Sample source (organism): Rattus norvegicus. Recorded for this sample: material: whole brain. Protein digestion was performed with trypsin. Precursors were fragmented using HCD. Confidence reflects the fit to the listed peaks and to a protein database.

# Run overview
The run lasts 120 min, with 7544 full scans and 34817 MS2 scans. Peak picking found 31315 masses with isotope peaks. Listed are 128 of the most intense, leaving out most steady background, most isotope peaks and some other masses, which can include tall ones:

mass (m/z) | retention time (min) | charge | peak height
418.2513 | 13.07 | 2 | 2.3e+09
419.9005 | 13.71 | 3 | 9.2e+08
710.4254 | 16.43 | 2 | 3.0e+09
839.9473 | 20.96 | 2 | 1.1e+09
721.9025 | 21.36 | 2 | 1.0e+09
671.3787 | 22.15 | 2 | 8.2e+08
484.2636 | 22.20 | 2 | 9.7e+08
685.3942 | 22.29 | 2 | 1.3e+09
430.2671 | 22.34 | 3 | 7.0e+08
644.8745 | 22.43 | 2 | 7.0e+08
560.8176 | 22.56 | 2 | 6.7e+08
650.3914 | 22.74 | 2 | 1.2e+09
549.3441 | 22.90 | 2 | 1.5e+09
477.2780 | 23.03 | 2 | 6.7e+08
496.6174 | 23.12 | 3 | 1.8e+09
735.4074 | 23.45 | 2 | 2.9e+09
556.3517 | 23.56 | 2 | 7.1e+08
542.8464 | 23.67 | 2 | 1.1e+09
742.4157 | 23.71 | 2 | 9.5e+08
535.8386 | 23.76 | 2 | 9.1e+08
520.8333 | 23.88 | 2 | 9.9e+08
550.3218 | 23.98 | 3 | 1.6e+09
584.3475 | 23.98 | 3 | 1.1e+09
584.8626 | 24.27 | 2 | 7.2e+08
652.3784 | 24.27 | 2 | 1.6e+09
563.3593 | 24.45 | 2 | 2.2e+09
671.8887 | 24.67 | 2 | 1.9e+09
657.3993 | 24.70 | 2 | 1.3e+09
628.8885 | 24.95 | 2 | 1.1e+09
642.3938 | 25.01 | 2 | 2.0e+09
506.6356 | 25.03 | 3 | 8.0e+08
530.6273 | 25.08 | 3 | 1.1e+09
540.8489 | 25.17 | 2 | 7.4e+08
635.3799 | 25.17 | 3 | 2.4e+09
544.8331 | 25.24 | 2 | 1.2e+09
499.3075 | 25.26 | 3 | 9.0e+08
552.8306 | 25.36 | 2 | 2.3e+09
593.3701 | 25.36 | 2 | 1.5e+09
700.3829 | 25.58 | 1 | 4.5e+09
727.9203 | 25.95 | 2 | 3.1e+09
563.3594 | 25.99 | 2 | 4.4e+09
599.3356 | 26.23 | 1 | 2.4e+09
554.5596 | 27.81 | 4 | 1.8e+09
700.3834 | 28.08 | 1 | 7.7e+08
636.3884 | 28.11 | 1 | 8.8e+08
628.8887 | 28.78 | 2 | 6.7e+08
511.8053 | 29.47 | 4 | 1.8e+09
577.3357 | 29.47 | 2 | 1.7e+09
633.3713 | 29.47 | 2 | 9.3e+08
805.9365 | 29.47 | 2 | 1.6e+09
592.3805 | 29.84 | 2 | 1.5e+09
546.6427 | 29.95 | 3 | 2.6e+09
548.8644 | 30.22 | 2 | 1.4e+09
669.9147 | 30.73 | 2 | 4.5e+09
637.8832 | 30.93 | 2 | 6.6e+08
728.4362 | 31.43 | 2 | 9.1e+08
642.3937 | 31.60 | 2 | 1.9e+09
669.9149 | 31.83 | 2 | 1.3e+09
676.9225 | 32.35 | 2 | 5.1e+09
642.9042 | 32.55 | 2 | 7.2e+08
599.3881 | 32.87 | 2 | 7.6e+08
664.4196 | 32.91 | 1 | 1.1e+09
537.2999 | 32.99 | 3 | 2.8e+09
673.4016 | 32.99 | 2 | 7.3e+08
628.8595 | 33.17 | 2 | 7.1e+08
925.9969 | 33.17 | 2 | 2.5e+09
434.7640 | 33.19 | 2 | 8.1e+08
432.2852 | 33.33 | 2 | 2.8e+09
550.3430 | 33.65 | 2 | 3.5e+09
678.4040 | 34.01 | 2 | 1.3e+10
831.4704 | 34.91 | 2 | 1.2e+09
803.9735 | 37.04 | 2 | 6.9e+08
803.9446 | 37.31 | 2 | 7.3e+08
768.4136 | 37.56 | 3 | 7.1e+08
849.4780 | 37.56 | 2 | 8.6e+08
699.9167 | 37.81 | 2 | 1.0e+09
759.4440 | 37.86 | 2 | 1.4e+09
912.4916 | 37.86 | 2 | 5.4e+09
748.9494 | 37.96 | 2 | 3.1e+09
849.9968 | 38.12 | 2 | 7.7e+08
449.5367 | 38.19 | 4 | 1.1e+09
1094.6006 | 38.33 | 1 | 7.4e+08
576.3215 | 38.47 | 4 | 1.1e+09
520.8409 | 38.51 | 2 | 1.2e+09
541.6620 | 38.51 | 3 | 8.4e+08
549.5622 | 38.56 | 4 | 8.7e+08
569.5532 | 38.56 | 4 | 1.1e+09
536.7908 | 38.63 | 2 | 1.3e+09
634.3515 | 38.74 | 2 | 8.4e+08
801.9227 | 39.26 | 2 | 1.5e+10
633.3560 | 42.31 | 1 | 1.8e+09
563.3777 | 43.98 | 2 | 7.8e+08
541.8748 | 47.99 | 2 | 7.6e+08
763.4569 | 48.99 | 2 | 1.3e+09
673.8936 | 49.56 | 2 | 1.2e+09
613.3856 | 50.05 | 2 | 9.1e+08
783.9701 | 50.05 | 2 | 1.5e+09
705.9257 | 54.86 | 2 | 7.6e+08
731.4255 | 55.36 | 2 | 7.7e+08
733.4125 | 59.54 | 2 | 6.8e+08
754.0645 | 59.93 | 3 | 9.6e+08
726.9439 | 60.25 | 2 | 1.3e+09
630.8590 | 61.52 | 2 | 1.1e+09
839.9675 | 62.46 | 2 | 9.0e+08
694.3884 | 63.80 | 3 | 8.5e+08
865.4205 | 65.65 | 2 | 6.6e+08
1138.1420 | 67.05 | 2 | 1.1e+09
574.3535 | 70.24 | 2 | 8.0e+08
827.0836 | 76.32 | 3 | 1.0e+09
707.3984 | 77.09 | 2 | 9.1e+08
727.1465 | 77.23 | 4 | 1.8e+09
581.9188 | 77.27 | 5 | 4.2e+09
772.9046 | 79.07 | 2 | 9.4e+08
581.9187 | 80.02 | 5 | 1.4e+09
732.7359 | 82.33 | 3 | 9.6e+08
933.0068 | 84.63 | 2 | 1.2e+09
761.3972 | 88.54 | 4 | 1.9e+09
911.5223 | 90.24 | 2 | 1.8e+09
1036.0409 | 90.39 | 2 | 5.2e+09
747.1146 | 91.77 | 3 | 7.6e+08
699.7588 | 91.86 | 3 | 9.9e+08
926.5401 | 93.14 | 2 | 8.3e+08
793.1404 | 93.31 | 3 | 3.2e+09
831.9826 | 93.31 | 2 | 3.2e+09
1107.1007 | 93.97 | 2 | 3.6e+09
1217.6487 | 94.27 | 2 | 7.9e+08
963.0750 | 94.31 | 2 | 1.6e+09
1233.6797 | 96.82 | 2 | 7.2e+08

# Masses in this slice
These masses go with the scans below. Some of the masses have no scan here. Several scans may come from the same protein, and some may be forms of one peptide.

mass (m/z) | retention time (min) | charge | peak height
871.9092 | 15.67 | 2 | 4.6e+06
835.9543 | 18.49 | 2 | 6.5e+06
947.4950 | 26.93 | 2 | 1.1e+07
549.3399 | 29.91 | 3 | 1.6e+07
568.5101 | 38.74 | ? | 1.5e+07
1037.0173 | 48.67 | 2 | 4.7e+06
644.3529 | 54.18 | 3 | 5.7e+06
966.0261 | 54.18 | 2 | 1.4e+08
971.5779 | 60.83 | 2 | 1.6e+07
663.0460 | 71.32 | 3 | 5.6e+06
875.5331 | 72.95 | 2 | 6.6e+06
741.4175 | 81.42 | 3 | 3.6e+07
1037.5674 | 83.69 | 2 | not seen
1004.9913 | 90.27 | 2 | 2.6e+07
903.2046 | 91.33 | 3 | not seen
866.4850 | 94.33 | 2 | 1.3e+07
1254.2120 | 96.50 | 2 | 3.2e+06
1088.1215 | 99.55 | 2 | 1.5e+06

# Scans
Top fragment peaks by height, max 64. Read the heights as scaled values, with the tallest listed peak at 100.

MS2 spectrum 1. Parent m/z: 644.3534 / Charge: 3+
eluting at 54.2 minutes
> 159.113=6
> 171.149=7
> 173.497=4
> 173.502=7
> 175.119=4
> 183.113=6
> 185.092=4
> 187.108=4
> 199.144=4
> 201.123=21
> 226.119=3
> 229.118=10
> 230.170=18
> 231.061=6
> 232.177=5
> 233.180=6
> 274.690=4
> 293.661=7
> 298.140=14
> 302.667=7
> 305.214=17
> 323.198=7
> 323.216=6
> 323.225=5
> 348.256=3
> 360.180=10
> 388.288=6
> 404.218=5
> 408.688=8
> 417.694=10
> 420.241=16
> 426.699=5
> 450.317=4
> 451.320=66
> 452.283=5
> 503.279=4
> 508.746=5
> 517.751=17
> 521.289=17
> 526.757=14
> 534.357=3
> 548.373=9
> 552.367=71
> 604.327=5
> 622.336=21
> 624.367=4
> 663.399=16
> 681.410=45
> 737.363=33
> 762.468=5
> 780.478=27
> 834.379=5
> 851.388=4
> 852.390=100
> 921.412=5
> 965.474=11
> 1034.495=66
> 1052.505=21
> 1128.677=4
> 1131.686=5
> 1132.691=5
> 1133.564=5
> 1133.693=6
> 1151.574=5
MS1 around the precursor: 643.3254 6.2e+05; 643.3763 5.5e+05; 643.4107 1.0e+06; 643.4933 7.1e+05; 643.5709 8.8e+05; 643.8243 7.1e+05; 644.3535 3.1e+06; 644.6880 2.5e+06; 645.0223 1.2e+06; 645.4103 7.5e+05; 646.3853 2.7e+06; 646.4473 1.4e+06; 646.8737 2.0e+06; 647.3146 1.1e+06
Peak labels:
y1 +K[+304.2071]: 451.32
y2 +T: 552.37
y3 +E: 681.41
y4 +V: 780.48
b1 +[+304.2071]-D: 420.24
b2 +T: 521.29
b3 +T: 622.34
b4 +D: 737.36
b5 +D: 852.39
b6 +L: 965.47
b7 +S: 1052.51
b8 +V: 1151.57
y2-H2O: 534.36
y3-H2O: 663.40
y4-H2O: 762.47
b2-H2O: 503.28
b3-H2O: 604.33
b5-H2O: 834.38
b7-H2O: 1034.50
b8-H2O: 1133.56
int SV-CO: 159.11
int VV-CO: 171.15
int LS-H2O: 183.11
int SV: 187.11
int VV: 199.14
int LS: 201.12
int DL: 229.12
int DD: 231.06
whole tag: 305.21
Candidates:
- [+304.2071]-DTTDDLSVVETK[+304.2071] | high, 99%
Protein: Gap junction protein (Gjc3, F1LPT0)

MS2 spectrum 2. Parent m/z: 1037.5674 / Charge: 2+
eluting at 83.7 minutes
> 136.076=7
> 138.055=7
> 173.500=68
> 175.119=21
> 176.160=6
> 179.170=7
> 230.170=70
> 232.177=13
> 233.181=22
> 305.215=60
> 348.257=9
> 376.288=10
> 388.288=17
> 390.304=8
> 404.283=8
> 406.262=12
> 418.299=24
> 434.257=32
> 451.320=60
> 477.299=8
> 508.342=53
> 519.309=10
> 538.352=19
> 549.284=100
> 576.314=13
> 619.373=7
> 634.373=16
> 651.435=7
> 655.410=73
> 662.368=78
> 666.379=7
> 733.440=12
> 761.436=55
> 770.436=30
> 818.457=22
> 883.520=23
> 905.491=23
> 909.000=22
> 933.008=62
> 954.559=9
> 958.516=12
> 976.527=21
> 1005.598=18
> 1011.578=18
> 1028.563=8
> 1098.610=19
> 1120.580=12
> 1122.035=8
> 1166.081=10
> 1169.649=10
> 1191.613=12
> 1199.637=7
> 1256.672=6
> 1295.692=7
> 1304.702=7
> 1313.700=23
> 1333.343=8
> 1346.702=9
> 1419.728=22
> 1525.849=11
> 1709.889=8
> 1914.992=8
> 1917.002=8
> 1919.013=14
Peak labels:
y1 +K[+304.2071]: 451.32
y2 +G: 508.34
y3 +F: 655.41
y4 +D: 770.44
y5 +L: 883.52
y6 +A: 954.56
y7 +G: 1011.58
y8 +S: 1098.61
y9 +A: 1169.65
y10 +S: 1256.67
y11 +G: 1313.70
y13 +LV: 1525.85
b1 +[+304.2071]-E: 434.26
b2 +D: 549.28
b3 +L: 662.37
b4 +V: 761.44
b5 +G: 818.46
b6 +S: 905.49
b7 +A: 976.53
b9 +SG: 1120.58
b10 +A: 1191.61
b11 +L: 1304.70
b12 +D: 1419.73
y11-H2O: 1295.69
b7-H2O: 958.52
a1: 406.26
a3: 634.37
a4: 733.44
precursor-H2O++: 1028.56
whole tag: 305.22
Candidates:
- [+304.2071]-EDLVGSASGALDFGK[+304.2071] | high, 99%
Protein: Aggrecan core protein (Acan, P07897)

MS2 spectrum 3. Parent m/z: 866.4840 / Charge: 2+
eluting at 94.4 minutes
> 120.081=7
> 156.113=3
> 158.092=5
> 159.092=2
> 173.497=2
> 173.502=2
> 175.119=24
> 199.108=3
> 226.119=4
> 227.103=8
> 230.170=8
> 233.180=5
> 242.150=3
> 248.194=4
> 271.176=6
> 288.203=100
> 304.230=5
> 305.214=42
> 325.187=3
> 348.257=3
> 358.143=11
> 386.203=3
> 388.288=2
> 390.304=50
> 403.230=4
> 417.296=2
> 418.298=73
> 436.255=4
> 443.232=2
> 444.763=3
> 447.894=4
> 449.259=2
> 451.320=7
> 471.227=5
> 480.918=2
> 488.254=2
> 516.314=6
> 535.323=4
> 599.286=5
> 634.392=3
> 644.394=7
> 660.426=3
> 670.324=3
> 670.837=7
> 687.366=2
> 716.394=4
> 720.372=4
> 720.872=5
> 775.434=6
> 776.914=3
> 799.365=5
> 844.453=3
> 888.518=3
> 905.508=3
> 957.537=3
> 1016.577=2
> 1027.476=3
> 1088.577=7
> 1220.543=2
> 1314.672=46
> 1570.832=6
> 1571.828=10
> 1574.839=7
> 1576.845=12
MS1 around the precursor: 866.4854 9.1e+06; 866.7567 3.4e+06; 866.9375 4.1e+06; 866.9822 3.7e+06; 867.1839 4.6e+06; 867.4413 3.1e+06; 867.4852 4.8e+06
Peak labels:
y1 +R: 175.12
y2 +L: 288.20
y3 +D: 403.23
y4 +I: 516.31
y6 +AE: 716.39
y7 +Q: 844.45
y8 +L: 957.54
y9 +M: 1088.58
y11 +PE: 1314.67
b1 +[+304.2071]-I: 418.30
b3 +PE: 644.39
b4 +M: 775.43
b5 +L: 888.52
b6 +Q: 1016.58
y1-NH3: 158.09
y2-NH3: 271.18
y3-NH3: 386.20
a1: 390.30
int PE-CO: 199.11
int PE: 227.10
int LQ: 242.15
int PEM: 358.14
int PEML: 471.23
int PEMLQ: 599.29
int PEMLQA: 670.32
whole tag: 305.21
Candidates:
- [+304.2071]-IPEMLQAEIDLR | high, 99%
Protein: Rho guanine nucleotide exchange factor 11 (Arhgef11, Q9ES67)

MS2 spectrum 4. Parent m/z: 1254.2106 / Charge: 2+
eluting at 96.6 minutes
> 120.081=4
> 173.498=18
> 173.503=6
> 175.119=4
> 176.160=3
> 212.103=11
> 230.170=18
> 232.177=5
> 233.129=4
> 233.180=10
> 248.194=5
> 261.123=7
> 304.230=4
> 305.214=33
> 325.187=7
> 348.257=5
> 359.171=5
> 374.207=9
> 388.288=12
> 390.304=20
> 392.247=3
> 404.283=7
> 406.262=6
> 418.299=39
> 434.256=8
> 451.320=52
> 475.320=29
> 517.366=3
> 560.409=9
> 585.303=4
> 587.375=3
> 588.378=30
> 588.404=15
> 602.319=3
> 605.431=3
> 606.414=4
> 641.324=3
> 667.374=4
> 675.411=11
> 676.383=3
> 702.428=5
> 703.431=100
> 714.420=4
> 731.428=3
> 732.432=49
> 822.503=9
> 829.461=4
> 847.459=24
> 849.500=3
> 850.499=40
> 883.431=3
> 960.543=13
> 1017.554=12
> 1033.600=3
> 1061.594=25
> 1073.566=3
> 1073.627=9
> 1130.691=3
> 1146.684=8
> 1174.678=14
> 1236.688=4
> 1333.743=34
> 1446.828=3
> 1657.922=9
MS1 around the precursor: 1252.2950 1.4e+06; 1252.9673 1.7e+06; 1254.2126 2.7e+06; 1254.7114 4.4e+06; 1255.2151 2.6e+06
Peak labels:
y1 +K[+304.2071]: 451.32
y2 +H: 588.38
y3 +S: 675.41
y4 +G: 732.43
y5 +D: 847.46
y6 +I: 960.54
y7 +L: 1073.63
y8 +Y: 1236.69
y9 +P: 1333.74
y9++: 667.37
y10 +L: 1446.83
y12 +PN: 1657.92
y12++: 829.46
b1 +[+304.2071]-L: 418.30
b2 +G: 475.32
b3 +L: 588.40
b4 +D: 703.43
b5 +F: 850.50
b7 +PN: 1061.59
b8 +L: 1174.68
y4-H2O: 714.42
a1: 390.30
a3: 560.41
a5: 822.50
a7: 1033.60
a8: 1146.68
int PN: 212.10
int PY-CO: 233.13
int PY: 261.12
int PNL: 325.19
int FPN: 359.17
int LPY: 374.21
int PNLPY: 585.30
int PYLID: 602.32
immonium F: 120.08
whole tag: 305.21
Candidates:
- [+304.2071]-LGLDFPNLPYLIDGSHK[+304.2071] | high, 99%
Protein: Glutathione S-transferase Mu 7 (Gstm7, P08009) (or a close relative)

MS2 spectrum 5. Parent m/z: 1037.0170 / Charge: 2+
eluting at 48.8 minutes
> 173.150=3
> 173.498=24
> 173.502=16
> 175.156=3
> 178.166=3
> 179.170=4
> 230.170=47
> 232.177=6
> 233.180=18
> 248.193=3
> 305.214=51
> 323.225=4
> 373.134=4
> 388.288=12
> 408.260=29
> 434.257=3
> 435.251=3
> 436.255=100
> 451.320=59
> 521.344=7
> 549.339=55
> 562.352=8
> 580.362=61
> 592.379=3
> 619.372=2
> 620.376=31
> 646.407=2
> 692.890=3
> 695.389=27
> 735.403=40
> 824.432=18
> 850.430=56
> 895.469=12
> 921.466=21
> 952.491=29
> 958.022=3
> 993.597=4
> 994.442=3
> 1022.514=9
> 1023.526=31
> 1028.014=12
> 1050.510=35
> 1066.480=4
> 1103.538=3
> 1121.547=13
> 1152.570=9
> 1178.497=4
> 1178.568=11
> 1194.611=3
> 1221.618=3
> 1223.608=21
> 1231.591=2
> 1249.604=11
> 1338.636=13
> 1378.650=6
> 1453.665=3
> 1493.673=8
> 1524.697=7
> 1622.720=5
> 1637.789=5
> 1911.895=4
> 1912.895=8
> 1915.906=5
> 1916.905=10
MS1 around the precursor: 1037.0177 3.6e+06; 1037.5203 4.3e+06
Peak labels:
y1 +K[+304.2071]: 451.32
y2 +E: 580.36
y3 +D: 695.39
y4 +E: 824.43
y5 +A: 895.47
y6 +G: 952.49
y7 +A: 1023.53
y8 +E: 1152.57
y9 +A: 1223.61
y10 +D: 1338.64
y11 +D: 1453.67
y12 +A: 1524.70
y13 +L: 1637.79
b1 +[+304.2071]-M: 436.26
b2 +L: 549.34
b3 +A: 620.38
b4 +D: 735.40
b5 +D: 850.43
b6 +A: 921.47
b7 +E: 1050.51
b8 +A: 1121.55
b9 +G: 1178.57
b10 +A: 1249.60
b11 +E: 1378.65
b12 +D: 1493.67
b13 +E: 1622.72
y2-H2O: 562.35
b8-H2O: 1103.54
b10-H2O: 1231.59
a1: 408.26
a2: 521.34
a3: 592.38
a7: 1022.51
a10: 1221.62
precursor-H2O++: 1028.01
int ADDA: 373.13
whole tag: 305.21
Candidates:
- [+304.2071]-MLADDAEAGAEDEK[+304.2071] | high, 99%
Protein: Zinc finger CCCH-type containing 4 (Zc3h4, A0A8I6G746)

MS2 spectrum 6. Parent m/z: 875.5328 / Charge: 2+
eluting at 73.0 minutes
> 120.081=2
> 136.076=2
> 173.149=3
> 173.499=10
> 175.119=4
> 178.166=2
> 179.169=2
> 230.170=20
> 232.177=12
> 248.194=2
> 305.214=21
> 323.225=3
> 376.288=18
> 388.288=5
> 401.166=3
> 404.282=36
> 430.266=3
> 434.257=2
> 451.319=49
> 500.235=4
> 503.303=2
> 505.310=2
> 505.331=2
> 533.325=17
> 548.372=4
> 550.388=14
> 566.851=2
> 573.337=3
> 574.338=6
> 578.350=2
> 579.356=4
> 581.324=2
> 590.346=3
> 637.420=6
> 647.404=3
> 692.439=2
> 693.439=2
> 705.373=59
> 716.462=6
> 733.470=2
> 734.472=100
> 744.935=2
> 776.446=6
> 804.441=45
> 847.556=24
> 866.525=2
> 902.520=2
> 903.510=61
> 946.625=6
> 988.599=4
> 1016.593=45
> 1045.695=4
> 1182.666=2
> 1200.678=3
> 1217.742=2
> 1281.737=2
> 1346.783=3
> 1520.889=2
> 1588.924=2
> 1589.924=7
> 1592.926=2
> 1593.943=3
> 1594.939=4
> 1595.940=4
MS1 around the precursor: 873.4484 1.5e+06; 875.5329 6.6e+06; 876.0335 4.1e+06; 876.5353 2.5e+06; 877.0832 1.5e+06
Peak labels:
y1 +K[+304.2071]: 451.32
y2 +V: 550.39
y3 +S: 637.42
y4 +P: 734.47
y5 +L: 847.56
y6 +V: 946.63
y7 +V: 1045.70
y9 +GD: 1217.74
y10 +E: 1346.78
b1 +[+304.2071]-V: 404.28
b2 +E: 533.33
b3 +G: 590.35
b4 +D: 705.37
b5 +V: 804.44
b6 +V: 903.51
b7 +L: 1016.59
b9 +PS: 1200.68
y4-H2O: 716.46
b9-H2O: 1182.67
b10-H2O: 1281.74
a1: 376.29
a2: 505.33
a5: 776.45
a7: 988.60
precursor-H2O++: 866.53
int EGDV: 401.17
whole tag: 305.21
Candidates:
- [+304.2071]-VEGDVVLPSVK[+304.2071] | high, 99%
Protein: AHNAK nucleoprotein 2 (Ahnak2, A0A8I6AAE1)

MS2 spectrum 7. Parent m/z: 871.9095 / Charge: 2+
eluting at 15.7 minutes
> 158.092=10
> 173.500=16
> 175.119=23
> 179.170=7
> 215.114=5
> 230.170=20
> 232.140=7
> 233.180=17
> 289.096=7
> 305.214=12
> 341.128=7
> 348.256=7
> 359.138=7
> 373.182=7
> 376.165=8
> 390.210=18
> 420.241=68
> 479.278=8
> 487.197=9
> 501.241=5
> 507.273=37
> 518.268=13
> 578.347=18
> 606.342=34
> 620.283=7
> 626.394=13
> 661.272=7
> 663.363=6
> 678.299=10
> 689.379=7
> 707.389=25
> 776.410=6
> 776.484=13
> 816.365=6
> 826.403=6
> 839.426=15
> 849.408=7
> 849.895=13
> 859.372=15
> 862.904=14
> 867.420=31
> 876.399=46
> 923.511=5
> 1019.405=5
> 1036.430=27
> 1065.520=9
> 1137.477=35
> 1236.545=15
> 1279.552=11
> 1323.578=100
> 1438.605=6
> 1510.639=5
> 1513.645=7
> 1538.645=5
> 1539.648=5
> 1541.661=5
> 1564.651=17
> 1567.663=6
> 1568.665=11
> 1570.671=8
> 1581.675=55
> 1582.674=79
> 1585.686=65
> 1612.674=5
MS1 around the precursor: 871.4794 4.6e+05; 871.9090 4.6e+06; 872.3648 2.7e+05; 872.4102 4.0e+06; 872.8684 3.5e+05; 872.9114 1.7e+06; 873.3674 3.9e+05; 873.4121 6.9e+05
Peak labels:
y1 +R: 175.12
y2 +G: 232.14
y4 +GT: 390.21
y5 +Q: 518.27
y6 +C[+57.0215]: 678.30
y8 +PT: 876.40
y9 +C[+57.0215]: 1036.43
y10 +T: 1137.48
y11 +V: 1236.55
y12 +S: 1323.58
b1 +[+304.2071]-D: 420.24
b2 +S: 507.27
b3 +V: 606.34
b4 +T: 707.39
b5 +C[+57.0215]: 867.42
b7 +PT: 1065.52
y1-NH3: 158.09
y2-NH3: 215.11
y4-NH3: 373.18
y5-NH3: 501.24
y6-NH3: 661.27
y8-NH3: 859.37
y9-NH3: 1019.41
b4-H2O: 689.38
b5-H2O: 849.41
a2: 479.28
a3: 578.35
a5: 839.43
precursor-H2O++: 862.90
int C[+57.0215]Q: 289.10
int TC[+57.0215]P-H2O: 341.13
int TC[+57.0215]P: 359.14
int PTC[+57.0215]Q: 487.20
whole tag: 305.21
Candidates:
- [+304.2071]-DSVTC[+57.0215]PTC[+57.0215]QGTGR | high, 99%
Protein: Transmembrane protein 106B (Tmem106b, Q6AYA5)

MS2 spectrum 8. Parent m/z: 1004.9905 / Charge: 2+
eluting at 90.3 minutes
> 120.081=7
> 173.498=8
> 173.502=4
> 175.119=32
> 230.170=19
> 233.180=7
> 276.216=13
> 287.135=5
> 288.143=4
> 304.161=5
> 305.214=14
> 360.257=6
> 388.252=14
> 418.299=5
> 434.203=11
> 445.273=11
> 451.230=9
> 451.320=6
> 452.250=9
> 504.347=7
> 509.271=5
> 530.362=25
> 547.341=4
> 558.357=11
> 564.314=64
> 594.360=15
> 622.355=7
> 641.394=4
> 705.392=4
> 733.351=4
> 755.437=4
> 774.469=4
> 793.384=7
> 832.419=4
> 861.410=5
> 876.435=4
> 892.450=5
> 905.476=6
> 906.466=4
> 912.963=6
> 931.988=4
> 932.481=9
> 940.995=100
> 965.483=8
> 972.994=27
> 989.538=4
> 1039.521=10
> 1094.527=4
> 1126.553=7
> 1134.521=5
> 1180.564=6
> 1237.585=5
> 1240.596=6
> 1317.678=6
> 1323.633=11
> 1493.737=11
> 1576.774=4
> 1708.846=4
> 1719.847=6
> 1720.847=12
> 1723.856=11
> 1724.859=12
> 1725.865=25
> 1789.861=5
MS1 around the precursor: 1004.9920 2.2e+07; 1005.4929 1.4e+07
Peak labels:
y1 +R: 175.12
y2 +E: 304.16
y3 +F: 451.23
y4 +I: 564.31
y6 +ND: 793.38
y7 +V: 892.45
y8 +F: 1039.52
y9 +S: 1126.55
y10 +N: 1240.60
b1 +[+304.2071]-M[+15.9949]: 452.25
b2 +G: 509.27
b3 +I: 622.36
y2-NH3: 287.14
y3-NH3: 434.20
y11-CH4SO: 1323.63
y13-CH4SO: 1493.74
b2-CH4SO: 445.27
b3-CH4SO: 558.36
b4-CH4SO: 705.39
b6-CH4SO: 906.47
a3: 594.36
precursor-CH4SO++: 972.99
immonium F: 120.08
whole tag: 305.21
Candidates:
- [+304.2071]-M[+15.9949]GIM[+15.9949]NSFVNDIFER | high, 99%
Protein: Histone H2B type 1 (Q00715)

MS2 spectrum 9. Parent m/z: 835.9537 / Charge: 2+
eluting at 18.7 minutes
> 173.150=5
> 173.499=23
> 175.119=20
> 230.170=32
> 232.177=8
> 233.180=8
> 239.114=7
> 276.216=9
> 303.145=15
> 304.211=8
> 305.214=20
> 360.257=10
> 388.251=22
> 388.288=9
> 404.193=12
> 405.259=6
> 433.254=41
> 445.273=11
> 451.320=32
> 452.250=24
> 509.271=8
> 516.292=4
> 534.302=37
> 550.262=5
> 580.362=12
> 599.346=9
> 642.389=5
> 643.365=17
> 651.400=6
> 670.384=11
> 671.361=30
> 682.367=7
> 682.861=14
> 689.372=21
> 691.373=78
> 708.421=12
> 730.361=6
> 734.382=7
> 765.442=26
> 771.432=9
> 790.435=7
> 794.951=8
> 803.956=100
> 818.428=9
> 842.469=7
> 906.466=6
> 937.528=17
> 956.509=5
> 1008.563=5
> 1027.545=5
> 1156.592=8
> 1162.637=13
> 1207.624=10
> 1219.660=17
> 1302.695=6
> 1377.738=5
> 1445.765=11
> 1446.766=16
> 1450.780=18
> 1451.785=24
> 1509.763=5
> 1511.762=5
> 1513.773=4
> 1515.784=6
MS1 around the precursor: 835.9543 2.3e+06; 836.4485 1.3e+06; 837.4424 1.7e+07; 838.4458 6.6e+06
Peak labels:
y1 +K[+304.2071]: 451.32
y2 +E: 580.36
y3 +A: 651.40
y4 +G: 708.42
y5 +G: 765.44
y7 +TA: 937.53
y8 +A: 1008.56
y10 +PG: 1162.64
y11 +G: 1219.66
b1 +[+304.2071]-M[+15.9949]: 452.25
b2 +G: 509.27
b5 +PGA: 734.38
b7 +TA: 906.47
b2-CH4SO: 445.27
b4-CH4SO: 599.35
b5-CH4SO: 670.38
b6-CH4SO: 771.43
b7-CH4SO: 842.47
b9-CH4SO: 956.51
b10-CH4SO: 1027.55
b11-CH4SO: 1156.59
precursor-CH4SO++: 803.96
whole tag: 305.21
Candidates:
- [+304.2071]-M[+15.9949]GPGATAGGAEK[+304.2071] | high, 99%
Protein: Ras-related protein Rab-1A (Rab1A, Q6NYB7)

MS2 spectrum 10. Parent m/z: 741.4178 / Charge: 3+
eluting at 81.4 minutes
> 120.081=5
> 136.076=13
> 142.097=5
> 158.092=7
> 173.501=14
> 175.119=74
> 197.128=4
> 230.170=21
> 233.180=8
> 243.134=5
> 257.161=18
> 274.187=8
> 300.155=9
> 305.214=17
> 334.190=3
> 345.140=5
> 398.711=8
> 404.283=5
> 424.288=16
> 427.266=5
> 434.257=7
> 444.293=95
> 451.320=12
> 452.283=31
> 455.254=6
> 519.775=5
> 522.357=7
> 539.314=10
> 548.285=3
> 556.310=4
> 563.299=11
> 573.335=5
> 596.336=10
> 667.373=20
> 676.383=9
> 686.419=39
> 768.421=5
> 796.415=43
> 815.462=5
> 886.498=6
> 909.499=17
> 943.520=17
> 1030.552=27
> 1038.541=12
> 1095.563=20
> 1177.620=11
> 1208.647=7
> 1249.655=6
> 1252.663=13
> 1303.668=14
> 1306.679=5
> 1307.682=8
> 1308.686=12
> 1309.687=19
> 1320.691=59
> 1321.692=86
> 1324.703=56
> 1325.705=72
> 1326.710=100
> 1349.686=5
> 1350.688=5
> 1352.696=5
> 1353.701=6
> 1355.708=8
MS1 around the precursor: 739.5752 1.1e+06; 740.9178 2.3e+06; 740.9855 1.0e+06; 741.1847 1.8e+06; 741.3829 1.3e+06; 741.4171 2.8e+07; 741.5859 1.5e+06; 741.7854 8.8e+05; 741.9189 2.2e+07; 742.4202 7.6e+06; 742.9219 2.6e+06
Peak labels:
y1 +R: 175.12
b1 +[+304.2071]-E: 434.26
b4 +QAY: 796.42
b5 +L: 909.50
b7 +AD: 1095.56
b8 +L: 1208.65
b10++ +MK[+304.2071]: 886.50
y1-NH3: 158.09
a4: 768.42
int LAD: 300.16
immonium Y: 136.08
whole tag: 305.21
Candidates:
- [+304.2071]-EQAYLADLMK[+304.2071]LYR | high, 98%
Protein: Gamma-tubulin complex component 6 (Tubgcp6, A6K7J3)

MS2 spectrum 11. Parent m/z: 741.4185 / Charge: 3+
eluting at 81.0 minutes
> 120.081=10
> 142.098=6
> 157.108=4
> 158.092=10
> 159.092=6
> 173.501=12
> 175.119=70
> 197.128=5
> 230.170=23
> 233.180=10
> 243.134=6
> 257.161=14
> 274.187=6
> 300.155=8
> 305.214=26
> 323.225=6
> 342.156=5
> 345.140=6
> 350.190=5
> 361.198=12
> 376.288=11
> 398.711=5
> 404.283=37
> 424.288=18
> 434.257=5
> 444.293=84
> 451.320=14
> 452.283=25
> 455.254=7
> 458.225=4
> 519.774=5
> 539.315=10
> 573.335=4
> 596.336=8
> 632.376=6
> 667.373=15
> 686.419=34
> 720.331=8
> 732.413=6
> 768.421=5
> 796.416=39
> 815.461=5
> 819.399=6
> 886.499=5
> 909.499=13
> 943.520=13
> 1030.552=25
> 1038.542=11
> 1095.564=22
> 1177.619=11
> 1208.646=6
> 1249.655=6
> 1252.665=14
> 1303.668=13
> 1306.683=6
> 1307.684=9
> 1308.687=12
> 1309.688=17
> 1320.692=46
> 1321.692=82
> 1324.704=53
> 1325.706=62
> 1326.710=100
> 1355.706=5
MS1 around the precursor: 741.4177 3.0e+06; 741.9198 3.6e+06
The same precursor as scan 10 and at about the same time. Shared peaks include scan 10's b1, b4, b5, b7, b8, b10++ and y1.
Peak labels:
y1 +R: 175.12
b1 +[+304.2071]-E: 434.26
b4 +QAY: 796.42
b5 +L: 909.50
b7 +AD: 1095.56
b8 +L: 1208.65
b10++ +MK[+304.2071]: 886.50
y1-H2O: 157.11
y1-NH3: 158.09
a4: 768.42
int LAD: 300.16
whole tag: 305.21
Candidates:
- [+304.2071]-EQAYLADLMK[+304.2071]LYR | high, 99%
Protein: Gamma-tubulin complex component 6 (Tubgcp6, A6K7J3)

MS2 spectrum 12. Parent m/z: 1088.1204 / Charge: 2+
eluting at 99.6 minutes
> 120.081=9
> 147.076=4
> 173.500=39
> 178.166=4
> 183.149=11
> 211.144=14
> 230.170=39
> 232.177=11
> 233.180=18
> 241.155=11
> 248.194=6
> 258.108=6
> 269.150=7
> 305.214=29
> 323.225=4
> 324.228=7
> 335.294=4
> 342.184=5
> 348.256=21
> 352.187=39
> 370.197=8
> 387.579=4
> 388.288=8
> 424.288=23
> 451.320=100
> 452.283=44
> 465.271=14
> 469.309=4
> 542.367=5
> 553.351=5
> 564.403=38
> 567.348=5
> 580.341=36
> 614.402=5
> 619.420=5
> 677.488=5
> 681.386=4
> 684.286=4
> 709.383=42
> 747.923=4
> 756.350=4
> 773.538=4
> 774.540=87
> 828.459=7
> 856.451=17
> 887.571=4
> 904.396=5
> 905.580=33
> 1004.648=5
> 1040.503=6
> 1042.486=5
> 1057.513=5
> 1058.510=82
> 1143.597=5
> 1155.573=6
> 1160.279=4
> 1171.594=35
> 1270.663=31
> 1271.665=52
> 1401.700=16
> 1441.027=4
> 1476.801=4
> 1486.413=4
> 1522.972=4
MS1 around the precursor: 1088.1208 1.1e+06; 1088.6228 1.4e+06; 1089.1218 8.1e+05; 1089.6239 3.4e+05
Peak labels:
y1 +K[+304.2071]: 451.32
y2 +I: 564.40
y3 +L: 677.49
y4 +P: 774.54
y5 +M: 905.58
y6 +V: 1004.65
b1 +[+304.2071]-F: 452.28
b2 +Q: 580.34
b3 +E: 709.38
b4 +F: 856.45
b6 +SD: 1058.51
b7 +I: 1171.59
b8 +V: 1270.66
b9 +M: 1401.70
b6-H2O: 1040.50
a1: 424.29
a3: 681.39
a4: 828.46
a7: 1143.60
int PL-CO: 183.15
int PL: 211.14
int QE: 258.11
int PLI: 324.23
int MPL: 342.18
immonium F: 120.08
whole tag: 305.21
Candidates:
- [+304.2071]-FQEFSDIVMPLIK[+304.2071] | high, 99%
Protein: Ecm29 proteasome adaptor and scaffold (Ecpas, A0A8I6A123)

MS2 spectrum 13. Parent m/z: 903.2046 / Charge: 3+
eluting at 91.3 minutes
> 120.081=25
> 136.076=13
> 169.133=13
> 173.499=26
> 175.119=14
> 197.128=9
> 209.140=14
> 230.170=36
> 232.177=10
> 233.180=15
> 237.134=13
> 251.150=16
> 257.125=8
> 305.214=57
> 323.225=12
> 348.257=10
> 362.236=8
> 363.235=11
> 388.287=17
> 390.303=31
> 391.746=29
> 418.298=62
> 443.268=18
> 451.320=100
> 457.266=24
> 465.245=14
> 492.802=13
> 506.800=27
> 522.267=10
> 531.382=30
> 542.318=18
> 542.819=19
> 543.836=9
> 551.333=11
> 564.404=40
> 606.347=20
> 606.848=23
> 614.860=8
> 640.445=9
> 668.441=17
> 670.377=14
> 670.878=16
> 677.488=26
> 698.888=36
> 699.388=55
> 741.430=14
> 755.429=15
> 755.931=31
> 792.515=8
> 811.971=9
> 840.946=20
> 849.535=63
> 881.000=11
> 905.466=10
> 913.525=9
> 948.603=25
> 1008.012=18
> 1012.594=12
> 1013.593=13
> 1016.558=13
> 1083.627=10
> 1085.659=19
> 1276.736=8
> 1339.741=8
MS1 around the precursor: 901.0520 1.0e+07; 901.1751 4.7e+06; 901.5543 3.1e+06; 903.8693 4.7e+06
Peak labels:
y1 +K[+304.2071]: 451.32
y2 +I: 564.40
y3 +I: 677.49
y4 +D: 792.52
y5 +G: 849.54
y6 +V: 948.60
y7 +H: 1085.66
b1 +[+304.2071]-I: 418.30
b2 +L: 531.38
b3 +H: 668.44
b4++ +G: 363.24
b5++ +G: 391.75
b6 +M: 913.53
b6++: 457.27
b7 +V: 1012.59
b7++: 506.80
b8 +A: 1083.63
b8++: 542.32
b9++ +Q: 606.35
b10 +Q: 1339.74
b10++: 670.38
b11++ +G: 698.89
b12++ +L: 755.43
b13++ +L: 811.97
a1: 390.30
a3: 640.45
int HV-CO: 209.14
int HV: 237.13
int LH: 251.15
int QQ: 257.13
whole tag: 305.21
b8++ iso1: 542.82
b9++ iso1: 606.85
b10++ iso1: 670.88
b11++ iso1: 699.39
b7 iso1: 1013.59
Candidates:
- [+304.2071]-ILHGGMVAQQGLLHVGDIIK[+304.2071] | high, 99%
Protein: MAGUK p55 subfamily member 2 (Mpp2, D3ZAA9)

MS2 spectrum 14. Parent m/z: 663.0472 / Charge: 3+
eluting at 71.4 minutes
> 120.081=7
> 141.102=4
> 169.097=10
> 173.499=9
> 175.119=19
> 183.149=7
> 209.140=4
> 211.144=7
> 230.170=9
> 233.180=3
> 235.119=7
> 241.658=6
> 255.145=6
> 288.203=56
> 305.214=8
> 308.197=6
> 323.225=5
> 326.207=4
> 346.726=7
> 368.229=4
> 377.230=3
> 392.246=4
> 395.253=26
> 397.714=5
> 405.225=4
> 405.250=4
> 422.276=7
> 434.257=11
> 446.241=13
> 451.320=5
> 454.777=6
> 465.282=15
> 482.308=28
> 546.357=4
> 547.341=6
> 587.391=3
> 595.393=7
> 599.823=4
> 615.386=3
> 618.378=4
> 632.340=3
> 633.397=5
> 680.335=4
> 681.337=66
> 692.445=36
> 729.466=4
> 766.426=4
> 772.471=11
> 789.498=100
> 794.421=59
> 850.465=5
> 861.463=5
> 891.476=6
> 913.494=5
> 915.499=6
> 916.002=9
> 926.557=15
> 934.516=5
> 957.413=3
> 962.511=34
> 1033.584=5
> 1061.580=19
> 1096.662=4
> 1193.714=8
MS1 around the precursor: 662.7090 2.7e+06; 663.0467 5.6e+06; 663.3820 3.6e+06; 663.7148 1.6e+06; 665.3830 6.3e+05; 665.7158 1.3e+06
Peak labels:
y1 +R: 175.12
y2 +L: 288.20
y4 +PP: 482.31
y4++: 241.66
y5 +L: 595.39
y6 +P: 692.45
y6++: 346.73
y7 +P: 789.50
y7++: 395.25
y8 +H: 926.56
y10 +AV: 1096.66
y11 +P: 1193.71
b1 +[+304.2071]-S: 392.25
b4 +SSD: 681.34
b5 +L: 794.42
b6 +P: 891.48
b7 +A: 962.51
b8 +V: 1061.58
b9++ +H: 599.82
b14++: 850.47
y3-NH3: 368.23
y4-NH3: 465.28
y7-NH3: 772.47
a5: 766.43
a7: 934.52
a8: 1033.58
int PA-CO: 141.10
int PA: 169.10
int LP-CO: 183.15
int LP: 211.14
int HP: 235.12
int PPL: 308.20
int PAVH: 405.23
int PPLP: 405.25
int PPLPPL: 615.39
whole tag: 305.21
Candidates:
- [+304.2071]-SSSDLPAVHPPLPPLR | high, 99%
Protein: ArfGAP with SH3 domain, ankyrin repeat and PH domain 2 (Asap2, A0A8I6GLF1)

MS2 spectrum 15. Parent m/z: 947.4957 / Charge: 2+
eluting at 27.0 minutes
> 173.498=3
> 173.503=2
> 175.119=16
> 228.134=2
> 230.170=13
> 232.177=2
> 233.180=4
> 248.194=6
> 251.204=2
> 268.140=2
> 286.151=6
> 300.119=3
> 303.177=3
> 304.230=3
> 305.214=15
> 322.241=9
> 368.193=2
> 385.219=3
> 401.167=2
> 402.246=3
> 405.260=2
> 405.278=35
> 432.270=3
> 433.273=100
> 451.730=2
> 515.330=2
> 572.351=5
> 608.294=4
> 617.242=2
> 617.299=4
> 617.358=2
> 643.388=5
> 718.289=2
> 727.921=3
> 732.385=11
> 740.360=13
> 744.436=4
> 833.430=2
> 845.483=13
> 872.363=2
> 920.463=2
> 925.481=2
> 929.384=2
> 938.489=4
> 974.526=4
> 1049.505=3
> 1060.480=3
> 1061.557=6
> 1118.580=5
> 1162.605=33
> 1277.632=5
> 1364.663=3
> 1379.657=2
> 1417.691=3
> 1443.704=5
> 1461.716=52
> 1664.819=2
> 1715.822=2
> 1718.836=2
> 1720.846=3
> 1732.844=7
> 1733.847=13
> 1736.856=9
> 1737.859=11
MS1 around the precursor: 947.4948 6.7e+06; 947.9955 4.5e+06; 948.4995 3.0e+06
Peak labels:
y1 +R: 175.12
y2 +Q: 303.18
y3 +V: 402.25
y4 +L: 515.33
y5 +G: 572.35
y6 +A: 643.39
y7 +T: 744.44
y8 +T: 845.48
y9 +E: 974.53
y10 +S: 1061.56
y11 +T: 1162.61
y12 +D: 1277.63
y13 +S: 1364.66
y14 +P: 1461.72
b1 +[+304.2071]-Q: 433.27
b3 +PS: 617.36
b4 +D: 732.39
b5 +T: 833.43
b6 +S: 920.46
b7 +E: 1049.51
b11: 1379.66
y2-NH3: 286.15
y3-NH3: 385.22
y14-H2O: 1443.70
a1: 405.28
precursor-H2O++: 938.49
int VQ: 228.13
int PSD: 300.12
int PSDT: 401.17
int PSDTSE: 617.24
whole tag: 305.21
Candidates:
- [+304.2071]-QPSDTSETTAGLVQR | high, 99%
Protein: Rho guanine nucleotide exchange factor 11 (Arhgef11, Q9ES67)

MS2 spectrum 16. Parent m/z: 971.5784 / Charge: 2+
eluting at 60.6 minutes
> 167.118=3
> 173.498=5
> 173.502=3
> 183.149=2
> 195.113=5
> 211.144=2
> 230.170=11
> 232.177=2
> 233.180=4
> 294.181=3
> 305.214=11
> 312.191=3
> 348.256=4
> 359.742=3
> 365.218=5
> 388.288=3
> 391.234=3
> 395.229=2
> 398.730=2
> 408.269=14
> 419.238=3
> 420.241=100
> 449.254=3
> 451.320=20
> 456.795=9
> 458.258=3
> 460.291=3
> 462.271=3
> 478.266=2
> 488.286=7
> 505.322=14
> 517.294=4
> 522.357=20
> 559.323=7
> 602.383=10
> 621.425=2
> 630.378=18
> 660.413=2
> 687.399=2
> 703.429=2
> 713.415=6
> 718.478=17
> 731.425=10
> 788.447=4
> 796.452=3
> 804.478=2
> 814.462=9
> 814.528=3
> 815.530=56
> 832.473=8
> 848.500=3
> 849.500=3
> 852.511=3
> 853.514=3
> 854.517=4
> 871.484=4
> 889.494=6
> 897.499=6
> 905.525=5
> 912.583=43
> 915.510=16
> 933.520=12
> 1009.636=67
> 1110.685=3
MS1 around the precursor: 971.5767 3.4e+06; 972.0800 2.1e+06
Peak labels:
y1 +K[+304.2071]: 451.32
y2 +A: 522.36
y3 +V: 621.43
y4 +P: 718.48
y5 +P: 815.53
y6 +P: 912.58
y6++: 456.80
y7 +P: 1009.64
y7++: 505.32
y8 +T: 1110.69
b1 +[+304.2071]-D: 420.24
b2 +P: 517.29
b3 +L: 630.38
b4 +T: 731.43
b5 +T: 832.47
b6 +T: 933.52
b4-H2O: 713.42
b5-H2O: 814.46
b6-H2O: 915.51
a3: 602.38
a4: 703.43
a5: 804.48
a6: 905.53
int PP-CO: 167.12
int PL-CO: 183.15
int PP: 195.11
int PL: 211.14
int PPV: 294.18
int PLT: 312.19
int PPVA: 365.22
int PPPV: 391.23
int PPPVA: 462.27
int PPPPV: 488.29
int PPPPVA: 559.32
whole tag: 305.21
Candidates:
- [+304.2071]-DPLTTTPPPPVAK[+304.2071] | high, 99%
Protein: ArfGAP with SH3 domain, ankyrin repeat and PH domain 2 (Asap2, A0A8I6GLF1) (or a close relative)

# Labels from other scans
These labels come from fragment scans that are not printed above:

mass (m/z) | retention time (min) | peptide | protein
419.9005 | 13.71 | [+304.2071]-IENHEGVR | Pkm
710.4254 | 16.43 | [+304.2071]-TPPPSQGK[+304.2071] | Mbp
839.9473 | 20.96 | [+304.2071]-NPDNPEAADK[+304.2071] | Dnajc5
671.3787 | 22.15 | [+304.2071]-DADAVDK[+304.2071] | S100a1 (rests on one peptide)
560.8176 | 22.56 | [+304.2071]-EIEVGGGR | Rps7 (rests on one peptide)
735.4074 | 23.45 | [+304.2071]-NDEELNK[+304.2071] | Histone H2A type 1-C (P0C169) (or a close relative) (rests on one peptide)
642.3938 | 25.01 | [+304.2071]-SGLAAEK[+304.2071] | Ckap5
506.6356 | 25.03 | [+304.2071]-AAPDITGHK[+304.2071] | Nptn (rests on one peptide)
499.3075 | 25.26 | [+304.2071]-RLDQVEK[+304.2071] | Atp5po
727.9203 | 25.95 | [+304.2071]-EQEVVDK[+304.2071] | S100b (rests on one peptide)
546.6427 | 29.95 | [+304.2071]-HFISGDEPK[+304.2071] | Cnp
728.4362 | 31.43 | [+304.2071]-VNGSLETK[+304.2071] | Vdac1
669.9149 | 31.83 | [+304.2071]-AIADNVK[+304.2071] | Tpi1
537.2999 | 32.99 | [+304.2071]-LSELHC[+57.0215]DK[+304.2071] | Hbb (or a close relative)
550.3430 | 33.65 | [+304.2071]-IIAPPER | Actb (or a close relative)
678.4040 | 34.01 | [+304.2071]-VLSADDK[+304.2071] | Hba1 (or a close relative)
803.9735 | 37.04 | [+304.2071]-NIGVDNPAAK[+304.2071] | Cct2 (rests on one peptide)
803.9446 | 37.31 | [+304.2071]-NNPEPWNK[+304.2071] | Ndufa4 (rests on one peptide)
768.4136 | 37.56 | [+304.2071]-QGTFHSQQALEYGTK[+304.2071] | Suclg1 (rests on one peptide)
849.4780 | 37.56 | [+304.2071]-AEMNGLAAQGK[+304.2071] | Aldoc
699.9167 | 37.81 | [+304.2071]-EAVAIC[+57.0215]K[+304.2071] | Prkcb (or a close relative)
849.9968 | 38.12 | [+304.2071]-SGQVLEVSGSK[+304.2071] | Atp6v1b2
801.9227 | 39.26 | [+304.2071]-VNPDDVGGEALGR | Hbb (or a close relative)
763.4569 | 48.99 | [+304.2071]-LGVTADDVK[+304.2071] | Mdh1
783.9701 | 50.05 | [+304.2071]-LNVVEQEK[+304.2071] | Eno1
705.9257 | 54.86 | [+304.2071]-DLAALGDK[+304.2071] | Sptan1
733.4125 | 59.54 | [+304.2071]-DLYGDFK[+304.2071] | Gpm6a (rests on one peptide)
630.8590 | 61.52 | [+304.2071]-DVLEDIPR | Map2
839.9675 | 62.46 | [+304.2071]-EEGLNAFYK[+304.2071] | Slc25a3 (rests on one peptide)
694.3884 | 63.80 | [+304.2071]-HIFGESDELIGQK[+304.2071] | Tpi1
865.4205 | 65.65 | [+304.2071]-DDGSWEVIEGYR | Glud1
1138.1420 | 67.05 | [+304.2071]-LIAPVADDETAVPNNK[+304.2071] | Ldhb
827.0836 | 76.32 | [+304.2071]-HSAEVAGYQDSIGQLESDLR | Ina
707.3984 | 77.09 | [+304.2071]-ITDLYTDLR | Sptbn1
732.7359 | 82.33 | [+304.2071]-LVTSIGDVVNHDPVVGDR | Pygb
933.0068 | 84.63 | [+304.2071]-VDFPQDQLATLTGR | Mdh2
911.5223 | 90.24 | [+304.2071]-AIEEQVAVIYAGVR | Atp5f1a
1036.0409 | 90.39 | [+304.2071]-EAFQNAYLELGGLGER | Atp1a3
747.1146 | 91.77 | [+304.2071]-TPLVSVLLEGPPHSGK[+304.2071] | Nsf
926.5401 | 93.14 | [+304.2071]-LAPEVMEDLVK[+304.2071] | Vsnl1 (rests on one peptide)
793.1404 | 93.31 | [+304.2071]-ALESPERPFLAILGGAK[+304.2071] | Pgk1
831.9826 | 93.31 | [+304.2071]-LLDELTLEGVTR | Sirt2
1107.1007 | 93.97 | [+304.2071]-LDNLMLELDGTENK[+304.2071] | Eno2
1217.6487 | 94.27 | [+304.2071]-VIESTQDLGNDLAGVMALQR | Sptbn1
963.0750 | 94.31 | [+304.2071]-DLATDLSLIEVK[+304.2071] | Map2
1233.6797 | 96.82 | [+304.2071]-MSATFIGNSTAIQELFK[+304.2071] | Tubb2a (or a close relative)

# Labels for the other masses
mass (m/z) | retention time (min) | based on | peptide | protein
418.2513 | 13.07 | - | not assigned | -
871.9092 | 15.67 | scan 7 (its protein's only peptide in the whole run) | [+304.2071]-DSVTC[+57.0215]PTC[+57.0215]QGTGR | Tmem106b (rests on one peptide)
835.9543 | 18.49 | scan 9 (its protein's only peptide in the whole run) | [+304.2071]-M[+15.9949]GPGATAGGAEK[+304.2071] | Rab1A (rests on one peptide)
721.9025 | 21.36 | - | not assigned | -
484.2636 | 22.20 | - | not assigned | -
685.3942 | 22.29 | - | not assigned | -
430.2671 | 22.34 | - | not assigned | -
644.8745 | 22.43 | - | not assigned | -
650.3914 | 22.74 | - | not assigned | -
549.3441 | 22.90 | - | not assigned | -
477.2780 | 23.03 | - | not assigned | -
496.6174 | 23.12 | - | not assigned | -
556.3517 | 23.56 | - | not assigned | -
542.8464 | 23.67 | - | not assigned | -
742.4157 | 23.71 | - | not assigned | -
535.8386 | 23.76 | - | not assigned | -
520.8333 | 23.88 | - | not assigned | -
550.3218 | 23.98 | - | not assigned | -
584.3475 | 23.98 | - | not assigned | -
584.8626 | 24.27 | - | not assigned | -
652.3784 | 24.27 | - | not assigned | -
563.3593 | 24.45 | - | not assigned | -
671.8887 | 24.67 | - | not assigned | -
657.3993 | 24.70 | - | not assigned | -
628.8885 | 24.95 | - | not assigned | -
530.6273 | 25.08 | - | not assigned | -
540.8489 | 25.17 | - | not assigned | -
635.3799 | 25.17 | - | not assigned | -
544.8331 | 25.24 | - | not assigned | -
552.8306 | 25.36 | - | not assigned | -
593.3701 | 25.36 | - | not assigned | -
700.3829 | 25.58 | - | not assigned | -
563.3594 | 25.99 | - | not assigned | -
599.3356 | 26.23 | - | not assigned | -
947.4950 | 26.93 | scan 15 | [+304.2071]-QPSDTSETTAGLVQR | Arhgef11
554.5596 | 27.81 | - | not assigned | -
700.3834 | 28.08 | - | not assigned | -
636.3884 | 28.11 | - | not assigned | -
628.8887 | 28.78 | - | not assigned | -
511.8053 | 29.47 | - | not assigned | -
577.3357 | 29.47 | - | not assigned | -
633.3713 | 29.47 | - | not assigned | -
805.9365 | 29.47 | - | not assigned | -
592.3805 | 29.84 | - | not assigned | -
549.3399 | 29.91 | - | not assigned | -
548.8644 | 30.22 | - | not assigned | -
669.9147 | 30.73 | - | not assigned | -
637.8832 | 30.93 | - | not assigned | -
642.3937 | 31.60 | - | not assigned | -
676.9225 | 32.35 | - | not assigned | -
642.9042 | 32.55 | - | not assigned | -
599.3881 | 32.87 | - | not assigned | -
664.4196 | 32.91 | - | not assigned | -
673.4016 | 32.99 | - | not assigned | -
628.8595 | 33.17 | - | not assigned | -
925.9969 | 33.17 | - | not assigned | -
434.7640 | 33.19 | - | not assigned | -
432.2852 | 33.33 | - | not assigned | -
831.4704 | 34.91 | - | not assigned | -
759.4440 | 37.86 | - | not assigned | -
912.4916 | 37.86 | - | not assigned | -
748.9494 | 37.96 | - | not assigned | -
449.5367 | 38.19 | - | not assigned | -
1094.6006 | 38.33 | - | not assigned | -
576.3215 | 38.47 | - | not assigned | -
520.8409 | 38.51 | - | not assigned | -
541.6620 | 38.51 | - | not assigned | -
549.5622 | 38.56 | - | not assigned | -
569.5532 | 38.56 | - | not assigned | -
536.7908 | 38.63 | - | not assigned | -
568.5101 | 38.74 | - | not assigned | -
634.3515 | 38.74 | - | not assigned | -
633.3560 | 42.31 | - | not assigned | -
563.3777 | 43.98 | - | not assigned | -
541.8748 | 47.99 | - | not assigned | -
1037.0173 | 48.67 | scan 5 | [+304.2071]-MLADDAEAGAEDEK[+304.2071] | Zc3h4
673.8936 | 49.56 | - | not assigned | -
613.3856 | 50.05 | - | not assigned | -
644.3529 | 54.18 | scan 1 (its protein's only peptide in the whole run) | [+304.2071]-DTTDDLSVVETK[+304.2071] | Gjc3 (rests on one peptide)
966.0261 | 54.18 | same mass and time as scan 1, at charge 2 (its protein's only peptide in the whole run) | [+304.2071]-DTTDDLSVVETK[+304.2071] | Gjc3 (rests on one peptide)
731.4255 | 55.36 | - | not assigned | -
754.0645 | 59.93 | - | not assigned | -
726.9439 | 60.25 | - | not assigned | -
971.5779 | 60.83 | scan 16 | [+304.2071]-DPLTTTPPPPVAK[+304.2071] | Asap2 (or a close relative)
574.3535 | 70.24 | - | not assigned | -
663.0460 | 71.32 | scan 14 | [+304.2071]-SSSDLPAVHPPLPPLR | Asap2
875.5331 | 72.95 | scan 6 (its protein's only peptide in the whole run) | [+304.2071]-VEGDVVLPSVK[+304.2071] | Ahnak2 (rests on one peptide)
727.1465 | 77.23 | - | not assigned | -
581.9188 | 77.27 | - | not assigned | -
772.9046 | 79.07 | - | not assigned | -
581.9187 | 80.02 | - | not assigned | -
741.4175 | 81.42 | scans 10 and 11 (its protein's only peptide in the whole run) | [+304.2071]-EQAYLADLMK[+304.2071]LYR | Tubgcp6 (rests on one peptide)
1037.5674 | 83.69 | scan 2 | [+304.2071]-EDLVGSASGALDFGK[+304.2071] | Acan
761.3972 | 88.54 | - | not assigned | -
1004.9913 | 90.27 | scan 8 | [+304.2071]-M[+15.9949]GIM[+15.9949]NSFVNDIFER | Histone H2B type 1 (Q00715)
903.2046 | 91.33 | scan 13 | [+304.2071]-ILHGGMVAQQGLLHVGDIIK[+304.2071] | Mpp2
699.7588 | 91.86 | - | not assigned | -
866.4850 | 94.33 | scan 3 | [+304.2071]-IPEMLQAEIDLR | Arhgef11
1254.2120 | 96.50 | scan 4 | [+304.2071]-LGLDFPNLPYLIDGSHK[+304.2071] | Gstm7 (or a close relative)
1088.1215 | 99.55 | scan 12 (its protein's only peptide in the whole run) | [+304.2071]-FQEFSDIVMPLIK[+304.2071] | Ecpas (rests on one peptide)

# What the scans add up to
- Scans 3 and 15: 2 peptides of Rho guanine nucleotide exchange factor 11 (Arhgef11, Q9ES67). These scans cover residues 49-63 and 396-407 of its 1527 residues.
- Scans 14 and 16: 2 peptides of ArfGAP with SH3 domain, ankyrin repeat and PH domain 2 (Asap2, A0A8I6GLF1). These scans cover residues 823-838 and 843-855 of its 1003 residues. 1 of the peptides could also come from a close relative.